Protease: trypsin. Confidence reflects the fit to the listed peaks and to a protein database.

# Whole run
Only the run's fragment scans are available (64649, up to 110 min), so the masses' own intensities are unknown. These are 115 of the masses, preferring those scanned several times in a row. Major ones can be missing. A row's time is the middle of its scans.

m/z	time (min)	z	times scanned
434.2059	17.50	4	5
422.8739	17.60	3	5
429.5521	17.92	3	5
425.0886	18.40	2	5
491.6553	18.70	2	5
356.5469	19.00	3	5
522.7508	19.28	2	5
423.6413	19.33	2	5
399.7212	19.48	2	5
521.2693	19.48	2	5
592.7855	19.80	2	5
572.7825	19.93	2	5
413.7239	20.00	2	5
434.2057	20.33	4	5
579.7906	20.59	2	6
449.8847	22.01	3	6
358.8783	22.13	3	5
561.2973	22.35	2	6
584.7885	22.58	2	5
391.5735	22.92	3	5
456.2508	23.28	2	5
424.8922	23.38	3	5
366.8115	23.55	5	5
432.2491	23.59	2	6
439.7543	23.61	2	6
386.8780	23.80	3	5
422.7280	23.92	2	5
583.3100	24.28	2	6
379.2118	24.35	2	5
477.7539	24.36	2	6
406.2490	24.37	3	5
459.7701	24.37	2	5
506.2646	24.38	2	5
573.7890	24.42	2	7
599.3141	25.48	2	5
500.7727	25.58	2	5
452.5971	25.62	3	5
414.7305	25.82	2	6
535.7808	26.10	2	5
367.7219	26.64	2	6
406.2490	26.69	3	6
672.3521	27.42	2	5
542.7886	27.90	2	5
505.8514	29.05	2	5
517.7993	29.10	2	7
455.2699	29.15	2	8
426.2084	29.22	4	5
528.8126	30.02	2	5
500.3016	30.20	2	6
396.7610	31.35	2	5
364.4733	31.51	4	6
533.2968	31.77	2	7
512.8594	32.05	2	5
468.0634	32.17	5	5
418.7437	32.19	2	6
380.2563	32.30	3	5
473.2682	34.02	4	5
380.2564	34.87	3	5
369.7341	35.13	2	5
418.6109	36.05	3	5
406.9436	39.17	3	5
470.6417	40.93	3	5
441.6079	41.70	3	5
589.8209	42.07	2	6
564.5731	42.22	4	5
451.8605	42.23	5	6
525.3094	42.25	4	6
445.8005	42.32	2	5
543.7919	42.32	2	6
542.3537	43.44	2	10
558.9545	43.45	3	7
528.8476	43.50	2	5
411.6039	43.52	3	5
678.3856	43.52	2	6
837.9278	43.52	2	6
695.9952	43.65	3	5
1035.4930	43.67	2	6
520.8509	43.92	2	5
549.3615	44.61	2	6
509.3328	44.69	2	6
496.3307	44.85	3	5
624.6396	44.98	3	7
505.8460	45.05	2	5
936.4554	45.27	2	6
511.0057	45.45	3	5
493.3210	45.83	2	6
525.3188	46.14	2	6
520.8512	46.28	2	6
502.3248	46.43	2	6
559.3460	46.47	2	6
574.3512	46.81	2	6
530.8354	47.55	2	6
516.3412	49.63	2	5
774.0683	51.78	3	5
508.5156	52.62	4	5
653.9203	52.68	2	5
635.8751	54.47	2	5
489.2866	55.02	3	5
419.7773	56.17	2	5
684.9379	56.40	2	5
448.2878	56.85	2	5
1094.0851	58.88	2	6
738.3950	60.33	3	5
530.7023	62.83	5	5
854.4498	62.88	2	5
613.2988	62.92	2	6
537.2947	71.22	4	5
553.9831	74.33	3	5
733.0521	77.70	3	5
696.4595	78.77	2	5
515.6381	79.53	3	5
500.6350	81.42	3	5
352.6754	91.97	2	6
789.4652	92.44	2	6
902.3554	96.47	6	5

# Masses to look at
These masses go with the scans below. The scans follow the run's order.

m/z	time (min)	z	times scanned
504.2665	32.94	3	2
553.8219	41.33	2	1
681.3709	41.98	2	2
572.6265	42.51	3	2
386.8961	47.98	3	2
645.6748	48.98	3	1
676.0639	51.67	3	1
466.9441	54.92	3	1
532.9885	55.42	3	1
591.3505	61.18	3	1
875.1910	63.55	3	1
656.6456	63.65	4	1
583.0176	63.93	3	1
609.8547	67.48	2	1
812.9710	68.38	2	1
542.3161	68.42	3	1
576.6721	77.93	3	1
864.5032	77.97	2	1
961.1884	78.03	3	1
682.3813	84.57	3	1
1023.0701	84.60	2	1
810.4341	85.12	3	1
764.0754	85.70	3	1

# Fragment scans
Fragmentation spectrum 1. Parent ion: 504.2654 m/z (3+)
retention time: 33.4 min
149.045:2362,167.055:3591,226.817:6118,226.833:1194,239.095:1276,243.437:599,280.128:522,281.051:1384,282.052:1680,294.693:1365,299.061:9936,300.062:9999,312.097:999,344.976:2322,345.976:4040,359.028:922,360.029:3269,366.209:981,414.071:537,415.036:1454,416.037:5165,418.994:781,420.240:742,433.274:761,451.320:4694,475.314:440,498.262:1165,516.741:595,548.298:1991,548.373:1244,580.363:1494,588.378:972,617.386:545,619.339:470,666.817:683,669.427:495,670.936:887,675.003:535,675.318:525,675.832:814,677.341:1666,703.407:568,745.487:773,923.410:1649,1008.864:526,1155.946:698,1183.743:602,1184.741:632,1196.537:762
Annotated peaks: [(294.693, "y2++"), (420.240, "b1+"), (451.320, "y1+"), (498.262, "precursor-H2O+++"), (548.298, "b2+"), (588.378, "y2+"), (677.341, "b3+"), (703.407, "y3+"), (923.410, "b5+")]
Suggested sequence: (tmtpro)-N(deam)QEMDHK(tmtpro)
How sure: 0.95
Also possible: (tmtpro)-NQ(deam)EMDHK(tmtpro) (0.05)
Localization is not certain.

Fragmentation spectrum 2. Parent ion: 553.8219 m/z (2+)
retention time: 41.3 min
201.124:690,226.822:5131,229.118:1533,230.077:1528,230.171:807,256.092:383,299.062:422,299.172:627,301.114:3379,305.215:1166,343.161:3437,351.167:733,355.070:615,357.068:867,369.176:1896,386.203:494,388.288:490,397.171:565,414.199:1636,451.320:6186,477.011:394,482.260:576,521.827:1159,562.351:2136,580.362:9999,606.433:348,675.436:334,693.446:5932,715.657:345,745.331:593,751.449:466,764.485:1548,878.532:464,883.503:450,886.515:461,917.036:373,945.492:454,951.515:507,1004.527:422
Annotated peaks: [(201.124, "a2+"), (229.118, "b2+"), (230.077, "int. DN"), (299.172, "int. NAL"), (301.114, "int. DNA"), (305.215, "tag ion"), (343.161, "b3+"), (386.203, "a4+"), (397.171, "b4-NH3+"), (414.199, "b4+"), (451.320, "y1+"), (562.351, "y2-H2O+"), (580.362, "y2+"), (675.436, "y3-H2O+"), (693.446, "y3+"), (764.485, "y4+"), (878.532, "y5+")]
Suggested sequence: IDNALEK(tmtpro)
How sure: 0.99
Also possible: none

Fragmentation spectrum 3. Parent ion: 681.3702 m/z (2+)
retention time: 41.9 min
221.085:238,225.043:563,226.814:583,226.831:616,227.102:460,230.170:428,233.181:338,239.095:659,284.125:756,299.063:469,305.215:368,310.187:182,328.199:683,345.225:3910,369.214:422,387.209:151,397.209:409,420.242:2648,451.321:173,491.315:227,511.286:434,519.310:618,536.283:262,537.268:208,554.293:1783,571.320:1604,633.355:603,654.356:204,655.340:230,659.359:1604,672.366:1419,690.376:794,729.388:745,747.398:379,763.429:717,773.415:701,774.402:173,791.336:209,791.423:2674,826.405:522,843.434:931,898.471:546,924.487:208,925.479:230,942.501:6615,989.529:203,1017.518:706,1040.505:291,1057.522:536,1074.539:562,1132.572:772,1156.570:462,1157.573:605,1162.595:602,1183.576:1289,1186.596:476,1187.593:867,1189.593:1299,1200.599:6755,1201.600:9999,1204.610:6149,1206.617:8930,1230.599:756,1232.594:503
Annotated peaks: [(284.125, "int. PEG"), (305.215, "tag ion"), (328.199, "y3-NH3+"), (345.225, "y3+"), (397.209, "int. PEGL"), (420.242, "b1+"), (491.315, "a2+"), (519.310, "b2+"), (554.293, "y5-NH3+"), (571.320, "y5+"), (633.355, "b3+"), (654.356, "y6-H2O+"), (655.340, "y6-NH3+"), (672.366, "y6+"), (690.376, "b4+"), (729.388, "y7+"), (763.429, "a5+"), (773.415, "b5-H2O+"), (774.402, "b5-NH3+"), (791.423, "b5+"), (826.405, "y8-NH3+"), (843.434, "y8+"), (924.487, "y9-H2O+"), (925.479, "y9-NH3+"), (942.501, "y9+"), (989.529, "a7+"), (1017.518, "b7+"), (1057.522, "b8-NH3+"), (1074.539, "b8+")]
Suggested sequence: (tmtpro)-DVNGTPEGLR
How sure: 0.99
Also possible: none

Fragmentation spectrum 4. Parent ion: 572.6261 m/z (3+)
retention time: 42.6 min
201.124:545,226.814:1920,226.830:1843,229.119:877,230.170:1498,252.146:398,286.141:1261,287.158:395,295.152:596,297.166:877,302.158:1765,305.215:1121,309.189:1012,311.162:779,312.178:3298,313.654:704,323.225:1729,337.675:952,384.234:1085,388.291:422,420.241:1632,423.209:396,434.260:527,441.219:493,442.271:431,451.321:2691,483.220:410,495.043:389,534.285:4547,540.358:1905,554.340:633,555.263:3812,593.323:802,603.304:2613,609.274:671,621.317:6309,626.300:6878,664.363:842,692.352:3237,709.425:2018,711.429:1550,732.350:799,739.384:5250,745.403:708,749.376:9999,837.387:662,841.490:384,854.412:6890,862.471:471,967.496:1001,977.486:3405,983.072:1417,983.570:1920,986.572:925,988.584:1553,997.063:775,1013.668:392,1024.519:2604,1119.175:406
Annotated peaks: [(201.124, "int. LD-CO"), (229.119, "int. LD"), (286.141, "int. GLD"), (295.152, "y2-NH3+"), (305.215, "tag ion"), (312.178, "y2+"), (313.654, "y5++"), (420.241, "b1+"), (423.209, "y3-H2O+"), (441.219, "y3+"), (534.285, "b2+"), (555.263, "y4+"), (593.323, "a3+"), (603.304, "b3-H2O+"), (609.274, "y5-NH3+"), (621.317, "b3+"), (626.300, "y5+"), (664.363, "a4+"), (692.352, "b4+"), (732.350, "b5-NH3+"), (739.384, "y6+"), (749.376, "b5+"), (837.387, "y7-NH3+"), (854.412, "y7+"), (967.496, "y8+"), (977.486, "b7+"), (1024.519, "y9+")]
Suggested sequence: (tmtpro)-DNSAGLDLANEHR
How sure: 0.99
Also possible: none

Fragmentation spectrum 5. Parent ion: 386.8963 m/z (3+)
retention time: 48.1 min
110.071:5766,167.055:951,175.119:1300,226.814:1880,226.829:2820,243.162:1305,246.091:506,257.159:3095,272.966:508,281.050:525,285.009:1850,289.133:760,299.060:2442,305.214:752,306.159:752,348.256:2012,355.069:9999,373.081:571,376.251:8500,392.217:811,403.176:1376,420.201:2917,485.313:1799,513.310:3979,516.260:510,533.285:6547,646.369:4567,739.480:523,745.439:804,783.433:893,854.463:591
Annotated peaks: [(110.071, "H immonium"), (175.119, "y1+"), (246.091, "int. NM"), (257.159, "b2++"), (289.133, "y2-NH3+"), (305.214, "tag ion"), (306.159, "y2+"), (348.256, "a1+"), (376.251, "b1+"), (392.217, "y6++"), (403.176, "y3-NH3+"), (420.201, "y3+"), (485.313, "a2+"), (513.310, "b2+"), (516.260, "y4-NH3+"), (533.285, "y4+"), (646.369, "y5+"), (739.480, "b4+"), (783.433, "y6+")]
Suggested sequence: (tmtpro)-AHLLNMR
How sure: 0.99
Also possible: none

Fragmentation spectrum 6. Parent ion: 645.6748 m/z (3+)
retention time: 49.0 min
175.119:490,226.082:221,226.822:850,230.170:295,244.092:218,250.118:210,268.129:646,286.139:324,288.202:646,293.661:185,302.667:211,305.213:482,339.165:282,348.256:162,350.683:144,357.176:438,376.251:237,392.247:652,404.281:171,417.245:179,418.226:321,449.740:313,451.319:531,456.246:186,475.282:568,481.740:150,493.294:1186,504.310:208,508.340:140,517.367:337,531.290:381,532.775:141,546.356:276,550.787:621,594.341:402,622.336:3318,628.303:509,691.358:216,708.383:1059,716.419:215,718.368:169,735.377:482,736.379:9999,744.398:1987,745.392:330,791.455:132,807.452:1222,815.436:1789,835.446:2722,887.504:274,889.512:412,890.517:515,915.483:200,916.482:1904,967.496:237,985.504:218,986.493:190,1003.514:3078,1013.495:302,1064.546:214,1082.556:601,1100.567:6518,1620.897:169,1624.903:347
Annotated peaks: [(175.119, "y1+"), (226.082, "int. EN-H2O"), (244.092, "int. EN"), (268.129, "int. PST-H2O"), (286.139, "int. PST"), (288.202, "y2+"), (305.213, "tag ion"), (339.165, "int. NEL-H2O"), (357.176, "int. NEL"), (392.247, "b1+"), (417.245, "y3+"), (449.740, "y8-H2O++"), (456.246, "int. PSTAV"), (475.282, "b2-H2O+"), (493.294, "b2+"), (531.290, "y4+"), (550.787, "y10++"), (594.341, "a3+"), (622.336, "b3+"), (628.303, "y5-NH3+"), (708.383, "a4+"), (718.368, "b4-H2O+"), (736.379, "b4+"), (744.398, "y6+"), (807.452, "a5+"), (815.436, "y7+"), (835.446, "b5+"), (916.482, "y8+"), (985.504, "y9-H2O+"), (986.493, "y9-NH3+"), (1003.514, "y9+"), (1082.556, "y10-H2O+"), (1100.567, "y10+")]
Suggested sequence: (tmtpro)-STENVPSTAVNNELR
How sure: 0.99
Also possible: none

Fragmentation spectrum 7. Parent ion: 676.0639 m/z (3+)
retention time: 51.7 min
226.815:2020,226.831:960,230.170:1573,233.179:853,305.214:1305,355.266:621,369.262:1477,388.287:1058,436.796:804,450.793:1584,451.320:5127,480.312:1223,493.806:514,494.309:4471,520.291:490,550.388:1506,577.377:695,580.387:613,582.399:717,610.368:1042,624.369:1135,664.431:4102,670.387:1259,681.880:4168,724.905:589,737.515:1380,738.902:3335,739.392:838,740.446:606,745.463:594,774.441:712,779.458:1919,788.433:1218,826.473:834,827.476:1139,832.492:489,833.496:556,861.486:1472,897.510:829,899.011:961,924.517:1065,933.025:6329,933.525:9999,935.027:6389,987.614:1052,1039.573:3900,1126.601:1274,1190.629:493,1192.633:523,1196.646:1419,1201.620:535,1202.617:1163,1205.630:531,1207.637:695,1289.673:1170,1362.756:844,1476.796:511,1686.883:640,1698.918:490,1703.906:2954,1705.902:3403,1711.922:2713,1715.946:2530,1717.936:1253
Annotated peaks: [(305.214, "tag ion"), (369.262, "b1++"), (450.793, "b2++"), (451.320, "y1+"), (494.309, "b3++"), (520.291, "y6++"), (550.388, "y2+"), (624.369, "b5++"), (664.431, "y3+"), (670.387, "precursor-NH3+++"), (681.880, "b6++"), (737.515, "b1+"), (738.902, "b7++"), (779.458, "y4+"), (788.433, "b8++"), (924.517, "y5-H2O+"), (987.614, "b3+"), (1039.573, "y6+"), (1126.601, "y7+"), (1289.673, "y8+"), (1362.756, "b6+"), (1476.796, "b7+")]
Suggested sequence: (tmtpro)-K(tmtpro)YSPYDNVK(tmtpro)
How sure: 0.99
Also possible: none

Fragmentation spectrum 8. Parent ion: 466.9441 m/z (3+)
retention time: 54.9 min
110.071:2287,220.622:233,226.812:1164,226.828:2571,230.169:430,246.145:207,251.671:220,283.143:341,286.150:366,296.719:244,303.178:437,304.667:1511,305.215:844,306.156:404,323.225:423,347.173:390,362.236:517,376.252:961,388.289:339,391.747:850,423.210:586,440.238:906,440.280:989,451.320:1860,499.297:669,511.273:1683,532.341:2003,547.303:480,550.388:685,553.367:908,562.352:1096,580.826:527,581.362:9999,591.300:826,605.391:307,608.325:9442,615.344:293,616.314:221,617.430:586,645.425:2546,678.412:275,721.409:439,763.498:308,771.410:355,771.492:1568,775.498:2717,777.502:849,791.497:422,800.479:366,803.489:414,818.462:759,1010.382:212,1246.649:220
Annotated peaks: [(110.071, "H immonium"), (220.622, "y3++"), (286.150, "y2-NH3+"), (303.178, "y2+"), (304.667, "y5++"), (305.215, "tag ion"), (306.156, "int. PAH"), (423.210, "y3-NH3+"), (440.238, "y3+"), (440.280, "a1+"), (511.273, "y4+"), (553.367, "a2+"), (581.362, "b2+"), (591.300, "y5-NH3+"), (608.325, "y5+"), (678.412, "b3+"), (721.409, "y6+"), (763.498, "a4+"), (791.497, "b4+"), (818.462, "y7+")]
Suggested sequence: (tmtpro)-YLPLPAHQR
How sure: 0.99
Also possible: none

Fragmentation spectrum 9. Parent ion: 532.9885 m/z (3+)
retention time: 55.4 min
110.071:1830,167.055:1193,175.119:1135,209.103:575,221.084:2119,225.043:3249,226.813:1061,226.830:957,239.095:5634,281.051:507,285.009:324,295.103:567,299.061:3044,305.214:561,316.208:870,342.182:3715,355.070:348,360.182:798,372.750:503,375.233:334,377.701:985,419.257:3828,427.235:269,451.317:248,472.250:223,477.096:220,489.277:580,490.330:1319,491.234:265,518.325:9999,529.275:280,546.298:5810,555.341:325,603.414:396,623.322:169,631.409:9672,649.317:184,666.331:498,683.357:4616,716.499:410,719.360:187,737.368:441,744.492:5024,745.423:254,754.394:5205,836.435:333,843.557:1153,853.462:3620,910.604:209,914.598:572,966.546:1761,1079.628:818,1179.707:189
Annotated peaks: [(110.071, "H immonium"), (175.119, "y1+"), (209.103, "int. AH"), (305.214, "tag ion"), (342.182, "y6++"), (375.233, "y3+"), (377.701, "y7++"), (419.257, "b1+"), (427.235, "y8++"), (472.250, "y4-NH3+"), (489.277, "y4+"), (490.330, "a2+"), (518.325, "b2+"), (529.275, "y5-NH3+"), (546.298, "y5+"), (603.414, "a3+"), (631.409, "b3+"), (666.331, "y6-NH3+"), (683.357, "y6+"), (716.499, "a4+"), (737.368, "y7-NH3+"), (744.492, "b4+"), (754.394, "y7+"), (836.435, "y8-NH3+"), (843.557, "b5+"), (853.462, "y8+"), (914.598, "b6+"), (966.546, "y9+"), (1079.628, "y10+")]
Suggested sequence: (tmtpro)-NVLIVAHGNSLR
How sure: 0.99
Also possible: none

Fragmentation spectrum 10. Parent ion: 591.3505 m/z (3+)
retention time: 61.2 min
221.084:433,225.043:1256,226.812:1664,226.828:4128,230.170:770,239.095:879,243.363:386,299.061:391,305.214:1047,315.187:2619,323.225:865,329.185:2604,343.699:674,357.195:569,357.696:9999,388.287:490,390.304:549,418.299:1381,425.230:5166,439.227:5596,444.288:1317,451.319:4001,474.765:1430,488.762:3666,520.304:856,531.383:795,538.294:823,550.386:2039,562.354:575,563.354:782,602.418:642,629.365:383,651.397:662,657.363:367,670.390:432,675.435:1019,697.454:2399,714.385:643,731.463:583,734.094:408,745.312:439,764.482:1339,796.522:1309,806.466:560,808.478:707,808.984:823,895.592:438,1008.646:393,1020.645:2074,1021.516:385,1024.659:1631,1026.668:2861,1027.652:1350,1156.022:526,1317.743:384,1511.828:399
Annotated peaks: [(305.214, "tag ion"), (329.185, "b3++"), (357.696, "b4++"), (439.227, "b5++"), (451.319, "y1+"), (488.762, "b6++"), (520.304, "b2+"), (538.294, "b7++"), (550.386, "y2+"), (629.365, "a3+"), (657.363, "b3+"), (670.390, "y9++"), (697.454, "y3+"), (714.385, "b4+"), (796.522, "y4+"), (895.592, "y5+")]
Suggested sequence: (tmtpro)-QSHGYVVFVK(tmtpro)
How sure: 0.99
Also possible: none

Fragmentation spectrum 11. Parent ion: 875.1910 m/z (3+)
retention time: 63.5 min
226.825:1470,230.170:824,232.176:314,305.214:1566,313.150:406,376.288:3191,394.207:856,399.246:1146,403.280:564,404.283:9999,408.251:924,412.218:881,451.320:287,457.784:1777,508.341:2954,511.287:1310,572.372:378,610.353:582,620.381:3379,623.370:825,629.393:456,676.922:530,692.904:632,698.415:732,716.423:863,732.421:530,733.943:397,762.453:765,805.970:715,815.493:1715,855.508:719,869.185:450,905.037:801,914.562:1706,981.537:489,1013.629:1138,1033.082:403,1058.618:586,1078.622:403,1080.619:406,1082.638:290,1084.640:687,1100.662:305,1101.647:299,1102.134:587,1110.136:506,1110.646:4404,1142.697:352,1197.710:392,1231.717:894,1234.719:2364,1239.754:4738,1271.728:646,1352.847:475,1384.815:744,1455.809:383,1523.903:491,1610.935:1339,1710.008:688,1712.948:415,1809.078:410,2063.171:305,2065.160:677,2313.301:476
Annotated peaks: [(305.214, "tag ion"), (313.150, "int. PAGS"), (376.288, "a1+"), (404.283, "b1+"), (412.218, "int. NLPS"), (451.320, "y1+"), (508.341, "y2+"), (511.287, "int. PAGSVV"), (572.372, "b3+"), (620.381, "y6++"), (623.370, "y3+"), (629.393, "b4+"), (676.922, "y7++"), (698.415, "b5-H2O+"), (716.423, "b5+"), (732.421, "int. PSK(tmtpro)D"), (733.943, "y8++"), (762.453, "y9++"), (805.970, "y10++"), (815.493, "b6+"), (855.508, "y11++"), (869.185, "precursor-H2O+++"), (905.037, "y12++"), (914.562, "b7+"), (1013.629, "b8+"), (1058.618, "b16++"), (1078.622, "b17-NH3++"), (1100.662, "b9+"), (1101.647, "y17-H2O++"), (1102.134, "y17-NH3++"), (1110.646, "y17++"), (1142.697, "y5+"), (1239.754, "y6+"), (1271.728, "b11+"), (1352.847, "y7+"), (1384.815, "b12+"), (1523.903, "y9+"), (1610.935, "y10+"), (1710.008, "y11+"), (1809.078, "y12+")]
Suggested sequence: (tmtpro)-VPAGSVVVSGNLPSK(tmtpro)DGK(tmtpro)
How sure: 0.99
Also possible: none

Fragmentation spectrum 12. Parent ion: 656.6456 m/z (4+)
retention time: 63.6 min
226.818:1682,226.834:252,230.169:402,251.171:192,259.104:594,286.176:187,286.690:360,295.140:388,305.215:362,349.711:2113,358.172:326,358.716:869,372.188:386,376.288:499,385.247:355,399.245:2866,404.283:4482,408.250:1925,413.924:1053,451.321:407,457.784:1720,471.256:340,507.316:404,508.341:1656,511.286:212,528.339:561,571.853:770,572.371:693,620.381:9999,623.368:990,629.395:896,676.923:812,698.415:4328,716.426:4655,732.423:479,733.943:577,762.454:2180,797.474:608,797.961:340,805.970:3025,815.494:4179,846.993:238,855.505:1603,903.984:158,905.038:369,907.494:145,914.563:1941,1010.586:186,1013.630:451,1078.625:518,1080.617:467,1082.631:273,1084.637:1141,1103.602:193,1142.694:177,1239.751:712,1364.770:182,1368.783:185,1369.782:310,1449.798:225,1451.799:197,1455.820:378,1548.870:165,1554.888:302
Same neutral mass as scan 11, in a different charge state and at about the same time. The peaks in common include scan 11's y6+, y6++, y7++, y8++, y9++, y10++, y11++ and y12++.
Annotated peaks: [(259.104, "int. SGN"), (286.176, "int. SVV"), (305.215, "tag ion"), (358.172, "int. VSGN"), (372.188, "int. SGNL"), (376.288, "a1+"), (385.247, "int. SVVV"), (404.283, "b1+"), (413.924, "y6+++"), (451.321, "y1+"), (508.341, "y2+"), (511.286, "int. PAGSVV"), (528.339, "y4++"), (571.853, "y5++"), (572.371, "b3+"), (620.381, "y6++"), (623.368, "y3+"), (629.395, "b4+"), (676.923, "y7++"), (698.415, "b5-H2O+"), (716.426, "b5+"), (732.423, "int. PSK(tmtpro)D"), (733.943, "y8++"), (762.454, "y9++"), (805.970, "y10++"), (815.494, "b6+"), (846.993, "y11-NH3++"), (855.505, "y11++"), (905.038, "y12++"), (914.563, "b7+"), (1013.630, "b8+"), (1142.694, "y5+"), (1239.751, "y6+")]
Suggested sequence: (tmtpro)-VPAGSVVVSGNLPSK(tmtpro)DGK(tmtpro)
How sure: 0.99
Also possible: none

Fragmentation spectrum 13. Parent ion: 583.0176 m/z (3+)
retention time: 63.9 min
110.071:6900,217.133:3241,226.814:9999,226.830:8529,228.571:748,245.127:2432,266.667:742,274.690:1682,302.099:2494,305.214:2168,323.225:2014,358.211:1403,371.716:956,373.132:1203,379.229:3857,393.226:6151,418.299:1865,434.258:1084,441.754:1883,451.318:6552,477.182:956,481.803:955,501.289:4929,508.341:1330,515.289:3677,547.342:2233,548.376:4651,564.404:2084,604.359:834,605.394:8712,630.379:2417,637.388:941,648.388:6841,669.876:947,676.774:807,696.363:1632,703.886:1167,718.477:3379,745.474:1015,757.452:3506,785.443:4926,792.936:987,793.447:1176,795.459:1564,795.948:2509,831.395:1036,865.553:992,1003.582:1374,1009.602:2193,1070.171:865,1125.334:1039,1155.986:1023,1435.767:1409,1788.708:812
Annotated peaks: [(110.071, "H immonium"), (217.133, "int. PF-CO"), (245.127, "int. PF"), (274.690, "y2++"), (305.214, "tag ion"), (358.211, "int. PFL"), (393.226, "b4++"), (418.299, "b1+"), (441.754, "b5++"), (451.318, "y1+"), (481.803, "y6++"), (515.289, "b6++"), (547.342, "b2+"), (548.376, "y2+"), (605.394, "y3+"), (630.379, "b3-H2O+"), (648.388, "b3+"), (718.477, "y4+"), (757.452, "a4+"), (785.443, "b4+"), (865.553, "y5+")]
Suggested sequence: (tmtpro)-LQ(deam)THPFLGPK(tmtpro)
How sure: 0.99
Also possible: none

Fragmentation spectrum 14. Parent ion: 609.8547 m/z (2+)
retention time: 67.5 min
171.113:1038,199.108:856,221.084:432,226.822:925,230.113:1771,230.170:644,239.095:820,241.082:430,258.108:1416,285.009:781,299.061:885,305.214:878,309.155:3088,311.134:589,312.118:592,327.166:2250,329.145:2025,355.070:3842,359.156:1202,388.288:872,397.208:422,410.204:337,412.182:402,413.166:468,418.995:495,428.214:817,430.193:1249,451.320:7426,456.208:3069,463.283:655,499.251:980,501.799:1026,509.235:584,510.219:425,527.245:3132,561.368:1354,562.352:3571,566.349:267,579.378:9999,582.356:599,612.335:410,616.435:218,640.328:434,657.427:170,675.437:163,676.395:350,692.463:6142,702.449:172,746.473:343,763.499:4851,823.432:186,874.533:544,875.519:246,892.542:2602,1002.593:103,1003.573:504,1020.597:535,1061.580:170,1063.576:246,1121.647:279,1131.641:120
Annotated peaks: none made
Suggested sequence: unassigned

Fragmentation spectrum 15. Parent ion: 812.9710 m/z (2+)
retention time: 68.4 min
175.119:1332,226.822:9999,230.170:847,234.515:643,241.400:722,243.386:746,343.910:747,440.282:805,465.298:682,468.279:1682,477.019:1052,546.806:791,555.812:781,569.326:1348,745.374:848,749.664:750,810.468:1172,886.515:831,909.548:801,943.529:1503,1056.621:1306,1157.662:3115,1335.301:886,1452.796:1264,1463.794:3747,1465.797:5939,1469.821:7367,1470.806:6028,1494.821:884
Annotated peaks: [(175.119, "y1+"), (440.282, "a1+"), (468.279, "b1+"), (569.326, "b2+"), (810.468, "b5+"), (886.515, "y8+"), (909.548, "b6+"), (943.529, "y9+"), (1056.621, "y10+"), (1157.662, "y11+")]
Suggested sequence: (tmtpro)-YTLGAVNSVIQR
How sure: 0.99
Also possible: none

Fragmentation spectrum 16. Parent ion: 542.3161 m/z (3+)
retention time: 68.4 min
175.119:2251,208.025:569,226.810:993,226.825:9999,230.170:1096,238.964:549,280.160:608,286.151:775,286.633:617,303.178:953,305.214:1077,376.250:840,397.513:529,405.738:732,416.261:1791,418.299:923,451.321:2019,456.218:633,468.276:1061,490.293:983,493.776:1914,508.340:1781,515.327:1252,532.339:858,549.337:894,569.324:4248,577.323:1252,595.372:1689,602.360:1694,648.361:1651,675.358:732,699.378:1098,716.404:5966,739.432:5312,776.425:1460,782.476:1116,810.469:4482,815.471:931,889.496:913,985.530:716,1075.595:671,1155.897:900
The same neutral mass as scan 15, in a different charge state and at about the same time. The peaks in common include that scan's b1+, b2+, b5+ and y1+.
Annotated peaks: [(175.119, "y1+"), (286.151, "y2-NH3+"), (303.178, "y2+"), (305.214, "tag ion"), (416.261, "y3+"), (468.276, "b1+"), (515.327, "y4+"), (569.324, "b2+"), (602.360, "y5+"), (699.378, "y6-NH3+"), (716.404, "y6+"), (739.432, "b4+"), (782.476, "a5+"), (810.469, "b5+"), (815.471, "y7+")]
Suggested sequence: (tmtpro)-YTLGAVNSVIQR
How sure: 0.99
Also possible: none

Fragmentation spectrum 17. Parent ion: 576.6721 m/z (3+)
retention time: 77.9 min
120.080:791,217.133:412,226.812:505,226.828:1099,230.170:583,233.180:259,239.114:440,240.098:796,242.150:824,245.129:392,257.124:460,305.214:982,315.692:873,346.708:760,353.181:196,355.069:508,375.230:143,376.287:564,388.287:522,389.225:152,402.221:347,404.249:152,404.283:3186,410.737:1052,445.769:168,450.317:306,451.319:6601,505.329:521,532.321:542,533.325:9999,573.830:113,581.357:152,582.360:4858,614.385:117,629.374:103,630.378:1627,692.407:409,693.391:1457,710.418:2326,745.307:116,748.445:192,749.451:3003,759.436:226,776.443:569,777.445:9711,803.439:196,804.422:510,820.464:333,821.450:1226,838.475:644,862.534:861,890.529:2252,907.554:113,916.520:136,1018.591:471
Annotated peaks: [(120.080, "F immonium"), (217.133, "int. PF-CO"), (242.150, "int. LQ"), (245.129, "int. PF"), (257.124, "int. QQ"), (305.214, "tag ion"), (376.287, "a1+"), (404.283, "b1+"), (451.319, "y1+"), (505.329, "a2+"), (533.325, "b2+"), (582.360, "y2+"), (630.378, "b3+"), (692.407, "y3-H2O+"), (693.391, "y3-NH3+"), (710.418, "y3+"), (749.451, "a4+"), (759.436, "b4-H2O+"), (777.445, "b4+"), (820.464, "y4-H2O+"), (821.450, "y4-NH3+"), (838.475, "y4+"), (862.534, "a5+"), (890.529, "b5+"), (1018.591, "b6+")]
Suggested sequence: (tmtpro)-VEPFLQQMK(tmtpro)
How sure: 0.99
Also possible: none

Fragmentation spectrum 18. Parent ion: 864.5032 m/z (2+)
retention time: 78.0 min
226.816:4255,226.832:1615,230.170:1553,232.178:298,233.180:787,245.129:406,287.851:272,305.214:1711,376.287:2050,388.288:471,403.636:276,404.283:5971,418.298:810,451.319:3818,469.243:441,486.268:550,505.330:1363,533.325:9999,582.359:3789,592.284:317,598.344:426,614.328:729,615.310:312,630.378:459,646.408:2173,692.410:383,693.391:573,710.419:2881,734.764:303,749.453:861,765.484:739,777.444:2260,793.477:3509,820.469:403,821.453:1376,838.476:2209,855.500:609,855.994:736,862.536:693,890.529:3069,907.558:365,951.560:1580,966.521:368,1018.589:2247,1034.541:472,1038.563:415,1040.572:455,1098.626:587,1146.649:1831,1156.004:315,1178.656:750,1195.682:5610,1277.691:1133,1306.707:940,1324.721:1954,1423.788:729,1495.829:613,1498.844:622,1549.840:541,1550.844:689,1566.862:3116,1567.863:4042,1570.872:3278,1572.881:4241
Same neutral mass as scan 17, in a different charge state and at about the same time. Recurring here: that scan's b3+, b4+, b5+, b6+, y1+, y2+, y3+ and y4+.
Annotated peaks: [(245.129, "int. PF"), (305.214, "tag ion"), (376.287, "a1+"), (404.283, "b1+"), (451.319, "y1+"), (486.268, "int. PFLQ"), (505.330, "a2+"), (533.325, "b2+"), (582.359, "y2+"), (598.344, "y7++"), (614.328, "int. PFLQQ"), (630.378, "b3+"), (692.410, "y3-H2O+"), (693.391, "y3-NH3+"), (710.419, "y3+"), (749.453, "a4+"), (777.444, "b4+"), (820.469, "y4-H2O+"), (821.453, "y4-NH3+"), (838.476, "y4+"), (855.500, "precursor-H2O++"), (855.994, "precursor-NH3++"), (862.536, "a5+"), (890.529, "b5+"), (951.560, "y5+"), (1018.589, "b6+"), (1098.626, "y6+"), (1146.649, "b7+"), (1178.656, "y7-NH3+"), (1195.682, "y7+"), (1277.691, "b8+"), (1306.707, "y8-H2O+"), (1324.721, "y8+")]
Suggested sequence: (tmtpro)-VEPFLQQMK(tmtpro)
How sure: 0.99
Also possible: none

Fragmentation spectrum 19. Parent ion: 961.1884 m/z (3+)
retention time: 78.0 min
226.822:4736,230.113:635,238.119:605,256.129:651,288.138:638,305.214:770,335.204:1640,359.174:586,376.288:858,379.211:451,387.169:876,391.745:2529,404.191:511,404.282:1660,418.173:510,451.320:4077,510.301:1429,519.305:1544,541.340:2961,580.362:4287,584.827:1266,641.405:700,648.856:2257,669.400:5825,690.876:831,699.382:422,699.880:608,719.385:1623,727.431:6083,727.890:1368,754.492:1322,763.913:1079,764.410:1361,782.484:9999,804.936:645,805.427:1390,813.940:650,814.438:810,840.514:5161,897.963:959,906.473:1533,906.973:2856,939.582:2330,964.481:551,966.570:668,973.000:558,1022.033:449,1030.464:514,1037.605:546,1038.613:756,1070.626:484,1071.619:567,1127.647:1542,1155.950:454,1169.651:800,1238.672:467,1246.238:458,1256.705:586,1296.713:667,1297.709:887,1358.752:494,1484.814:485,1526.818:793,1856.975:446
Annotated peaks: [(230.113, "int. QT"), (238.119, "int. PSA-H2O"), (256.129, "int. PSA"), (288.138, "int. GMV"), (305.214, "tag ion"), (335.204, "b3++"), (376.288, "a1+"), (379.211, "int. HQI"), (387.169, "int. PSAM"), (391.745, "b4++"), (404.282, "b1+"), (418.173, "int. SAMQ"), (451.320, "y1+"), (510.301, "b7-H2O++"), (519.305, "b7++"), (541.340, "b2+"), (580.362, "y2+"), (584.827, "b8++"), (641.405, "a3+"), (648.856, "b9++"), (669.400, "b3+"), (699.382, "b10++"), (699.880, "b10++ isotope"), (727.431, "y3+"), (727.890, "b11++"), (754.492, "a4+"), (782.484, "b4+"), (805.427, "b13-NH3++"), (813.940, "b13++"), (814.438, "b13++ isotope"), (840.514, "y4+"), (897.963, "b15-NH3++"), (906.473, "b15++"), (906.973, "b15++ isotope"), (939.582, "y5+"), (966.570, "b6+"), (1037.605, "b7+"), (1070.626, "y6+"), (1127.647, "y7+"), (1238.672, "y8-NH3+"), (1296.713, "b9+"), (1297.709, "b9+ isotope"), (1484.814, "y11+")]
Suggested sequence: (tmtpro)-VHQIPSAMQTGATQGMVLFEK(tmtpro)
How sure: 0.99
Also possible: none

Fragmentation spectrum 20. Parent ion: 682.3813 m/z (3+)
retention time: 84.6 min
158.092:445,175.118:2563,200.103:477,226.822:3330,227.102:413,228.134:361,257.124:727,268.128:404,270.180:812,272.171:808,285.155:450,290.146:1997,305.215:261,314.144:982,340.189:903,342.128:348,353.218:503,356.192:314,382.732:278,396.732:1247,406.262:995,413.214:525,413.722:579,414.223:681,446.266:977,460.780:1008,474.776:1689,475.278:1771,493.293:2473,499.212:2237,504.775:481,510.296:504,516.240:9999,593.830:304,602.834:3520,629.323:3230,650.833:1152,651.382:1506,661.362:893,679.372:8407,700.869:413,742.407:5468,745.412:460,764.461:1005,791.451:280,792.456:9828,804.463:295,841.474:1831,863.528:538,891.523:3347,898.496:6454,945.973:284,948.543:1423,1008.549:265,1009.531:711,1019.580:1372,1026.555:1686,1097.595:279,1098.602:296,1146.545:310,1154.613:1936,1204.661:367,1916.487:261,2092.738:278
Annotated peaks: [(158.092, "y1-NH3+"), (175.118, "y1+"), (200.103, "int. AQ"), (227.102, "int. PE"), (228.134, "int. VGA"), (257.124, "int. GAQ"), (270.180, "int. LVG"), (285.155, "int. QGV"), (290.146, "y2+"), (305.215, "tag ion"), (314.144, "int. GAQG"), (342.128, "int. PED"), (356.192, "int. VGAQ"), (406.262, "b1+"), (475.278, "b2-H2O+"), (493.293, "b2+"), (499.212, "y4-NH3+"), (504.775, "y9-H2O++"), (516.240, "y4+"), (629.323, "y5+"), (651.382, "a3+"), (661.362, "b3-H2O+"), (679.372, "b3+"), (742.407, "y6+"), (764.461, "a4+"), (792.456, "b4+"), (841.474, "y7+"), (863.528, "a5+"), (891.523, "b5+"), (898.496, "y8+"), (948.543, "b6+"), (1008.549, "y9-H2O+"), (1009.531, "y9-NH3+"), (1019.580, "b7+"), (1026.555, "y9+"), (1097.595, "y10+"), (1098.602, "y10+ isotope"), (1154.613, "y11+"), (1204.661, "b9+")]
Suggested sequence: (tmtpro)-TSWLVGAQGVLIPEDR
How sure: 0.99
Also possible: none

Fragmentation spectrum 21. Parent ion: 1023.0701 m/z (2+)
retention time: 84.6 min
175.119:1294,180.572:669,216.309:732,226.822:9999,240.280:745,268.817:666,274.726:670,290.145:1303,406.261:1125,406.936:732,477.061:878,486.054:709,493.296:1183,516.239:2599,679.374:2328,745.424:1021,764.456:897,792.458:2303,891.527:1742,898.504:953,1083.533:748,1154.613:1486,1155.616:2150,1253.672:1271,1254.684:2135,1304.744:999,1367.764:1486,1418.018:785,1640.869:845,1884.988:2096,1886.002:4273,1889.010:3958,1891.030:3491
Same neutral mass as scan 20, at another charge and at about the same time. The peaks in common include that scan's b3+, b4+, b5+, y1+, y2+, y4+, y8+ and y11+.
Annotated peaks: [(175.119, "y1+"), (290.145, "y2+"), (406.261, "b1+"), (493.296, "b2+"), (516.239, "y4+"), (679.374, "b3+"), (792.458, "b4+"), (891.527, "b5+"), (898.504, "y8+"), (1154.613, "y11+"), (1253.672, "y12+")]
Suggested sequence: (tmtpro)-TSWLVGAQGVLIPEDR
How sure: 0.99
Also possible: none

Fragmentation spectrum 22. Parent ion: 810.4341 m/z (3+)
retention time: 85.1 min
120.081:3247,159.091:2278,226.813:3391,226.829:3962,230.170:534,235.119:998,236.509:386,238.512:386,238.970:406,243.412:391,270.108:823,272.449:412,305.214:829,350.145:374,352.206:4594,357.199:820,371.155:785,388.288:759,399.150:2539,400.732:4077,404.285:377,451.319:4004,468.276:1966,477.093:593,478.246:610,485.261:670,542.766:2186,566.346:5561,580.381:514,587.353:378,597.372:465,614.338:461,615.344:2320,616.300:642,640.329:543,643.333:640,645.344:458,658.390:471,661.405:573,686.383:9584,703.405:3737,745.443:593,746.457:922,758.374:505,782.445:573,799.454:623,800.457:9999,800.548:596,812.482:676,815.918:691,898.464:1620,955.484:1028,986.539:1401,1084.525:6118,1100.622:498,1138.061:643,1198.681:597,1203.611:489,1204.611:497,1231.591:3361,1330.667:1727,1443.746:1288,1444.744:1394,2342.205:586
Annotated peaks: [(120.081, "F immonium"), (159.091, "W immonium"), (235.119, "int. PH"), (270.108, "int. PDG"), (305.214, "tag ion"), (350.145, "int. PHD"), (352.206, "y3++"), (399.150, "int. PDGE"), (400.732, "y4++"), (451.319, "y1+"), (468.276, "b1+"), (485.261, "y5-NH3++"), (566.346, "y2+"), (587.353, "a2+"), (615.344, "b2+"), (658.390, "a3+"), (686.383, "b3+"), (703.405, "y3+"), (782.445, "y4-H2O+"), (800.457, "y4+"), (898.464, "b5+"), (955.484, "b6+"), (986.539, "y5+"), (1084.525, "b7+"), (1198.681, "y7+"), (1231.591, "b8+"), (1330.667, "b9+"), (1443.746, "b10+"), (1444.744, "b10+ isotope")]
Suggested sequence: (tmtpro)-YFAPDGEFVLWPHDK(tmtpro)
How sure: 0.99
Also possible: none

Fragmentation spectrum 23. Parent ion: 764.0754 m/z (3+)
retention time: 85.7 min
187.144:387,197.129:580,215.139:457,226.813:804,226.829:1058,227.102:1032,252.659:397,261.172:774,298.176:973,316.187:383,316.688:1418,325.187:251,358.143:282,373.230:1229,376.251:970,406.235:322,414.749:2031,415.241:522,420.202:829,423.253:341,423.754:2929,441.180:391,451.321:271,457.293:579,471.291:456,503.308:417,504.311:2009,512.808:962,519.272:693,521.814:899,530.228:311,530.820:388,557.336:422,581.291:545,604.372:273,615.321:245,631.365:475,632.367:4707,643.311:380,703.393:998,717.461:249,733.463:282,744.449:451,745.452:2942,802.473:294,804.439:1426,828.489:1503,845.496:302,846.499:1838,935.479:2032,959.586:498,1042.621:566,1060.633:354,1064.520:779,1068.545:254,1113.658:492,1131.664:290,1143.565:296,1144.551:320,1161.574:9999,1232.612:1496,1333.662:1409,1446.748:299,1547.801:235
Annotated peaks: none made
Suggested sequence: none found

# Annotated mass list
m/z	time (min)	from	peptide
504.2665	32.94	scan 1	(tmtpro)-N(deam)QEMDHK(tmtpro) (site uncertain)
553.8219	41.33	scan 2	IDNALEK(tmtpro)
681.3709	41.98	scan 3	(tmtpro)-DVNGTPEGLR
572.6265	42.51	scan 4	(tmtpro)-DNSAGLDLANEHR
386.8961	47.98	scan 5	(tmtpro)-AHLLNMR
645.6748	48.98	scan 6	(tmtpro)-STENVPSTAVNNELR
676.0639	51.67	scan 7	(tmtpro)-K(tmtpro)YSPYDNVK(tmtpro)
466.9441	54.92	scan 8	(tmtpro)-YLPLPAHQR
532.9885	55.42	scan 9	(tmtpro)-NVLIVAHGNSLR
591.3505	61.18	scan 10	(tmtpro)-QSHGYVVFVK(tmtpro)
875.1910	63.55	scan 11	(tmtpro)-VPAGSVVVSGNLPSK(tmtpro)DGK(tmtpro)
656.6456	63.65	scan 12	(tmtpro)-VPAGSVVVSGNLPSK(tmtpro)DGK(tmtpro)
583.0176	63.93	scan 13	(tmtpro)-LQ(deam)THPFLGPK(tmtpro)
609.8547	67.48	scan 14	unassigned
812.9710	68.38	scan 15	(tmtpro)-YTLGAVNSVIQR
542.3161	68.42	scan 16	(tmtpro)-YTLGAVNSVIQR
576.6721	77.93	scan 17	(tmtpro)-VEPFLQQMK(tmtpro)
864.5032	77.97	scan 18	(tmtpro)-VEPFLQQMK(tmtpro)
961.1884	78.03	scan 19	(tmtpro)-VHQIPSAMQTGATQGMVLFEK(tmtpro)
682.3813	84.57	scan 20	(tmtpro)-TSWLVGAQGVLIPEDR
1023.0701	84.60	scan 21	(tmtpro)-TSWLVGAQGVLIPEDR
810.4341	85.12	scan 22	(tmtpro)-YFAPDGEFVLWPHDK(tmtpro)
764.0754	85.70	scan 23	unassigned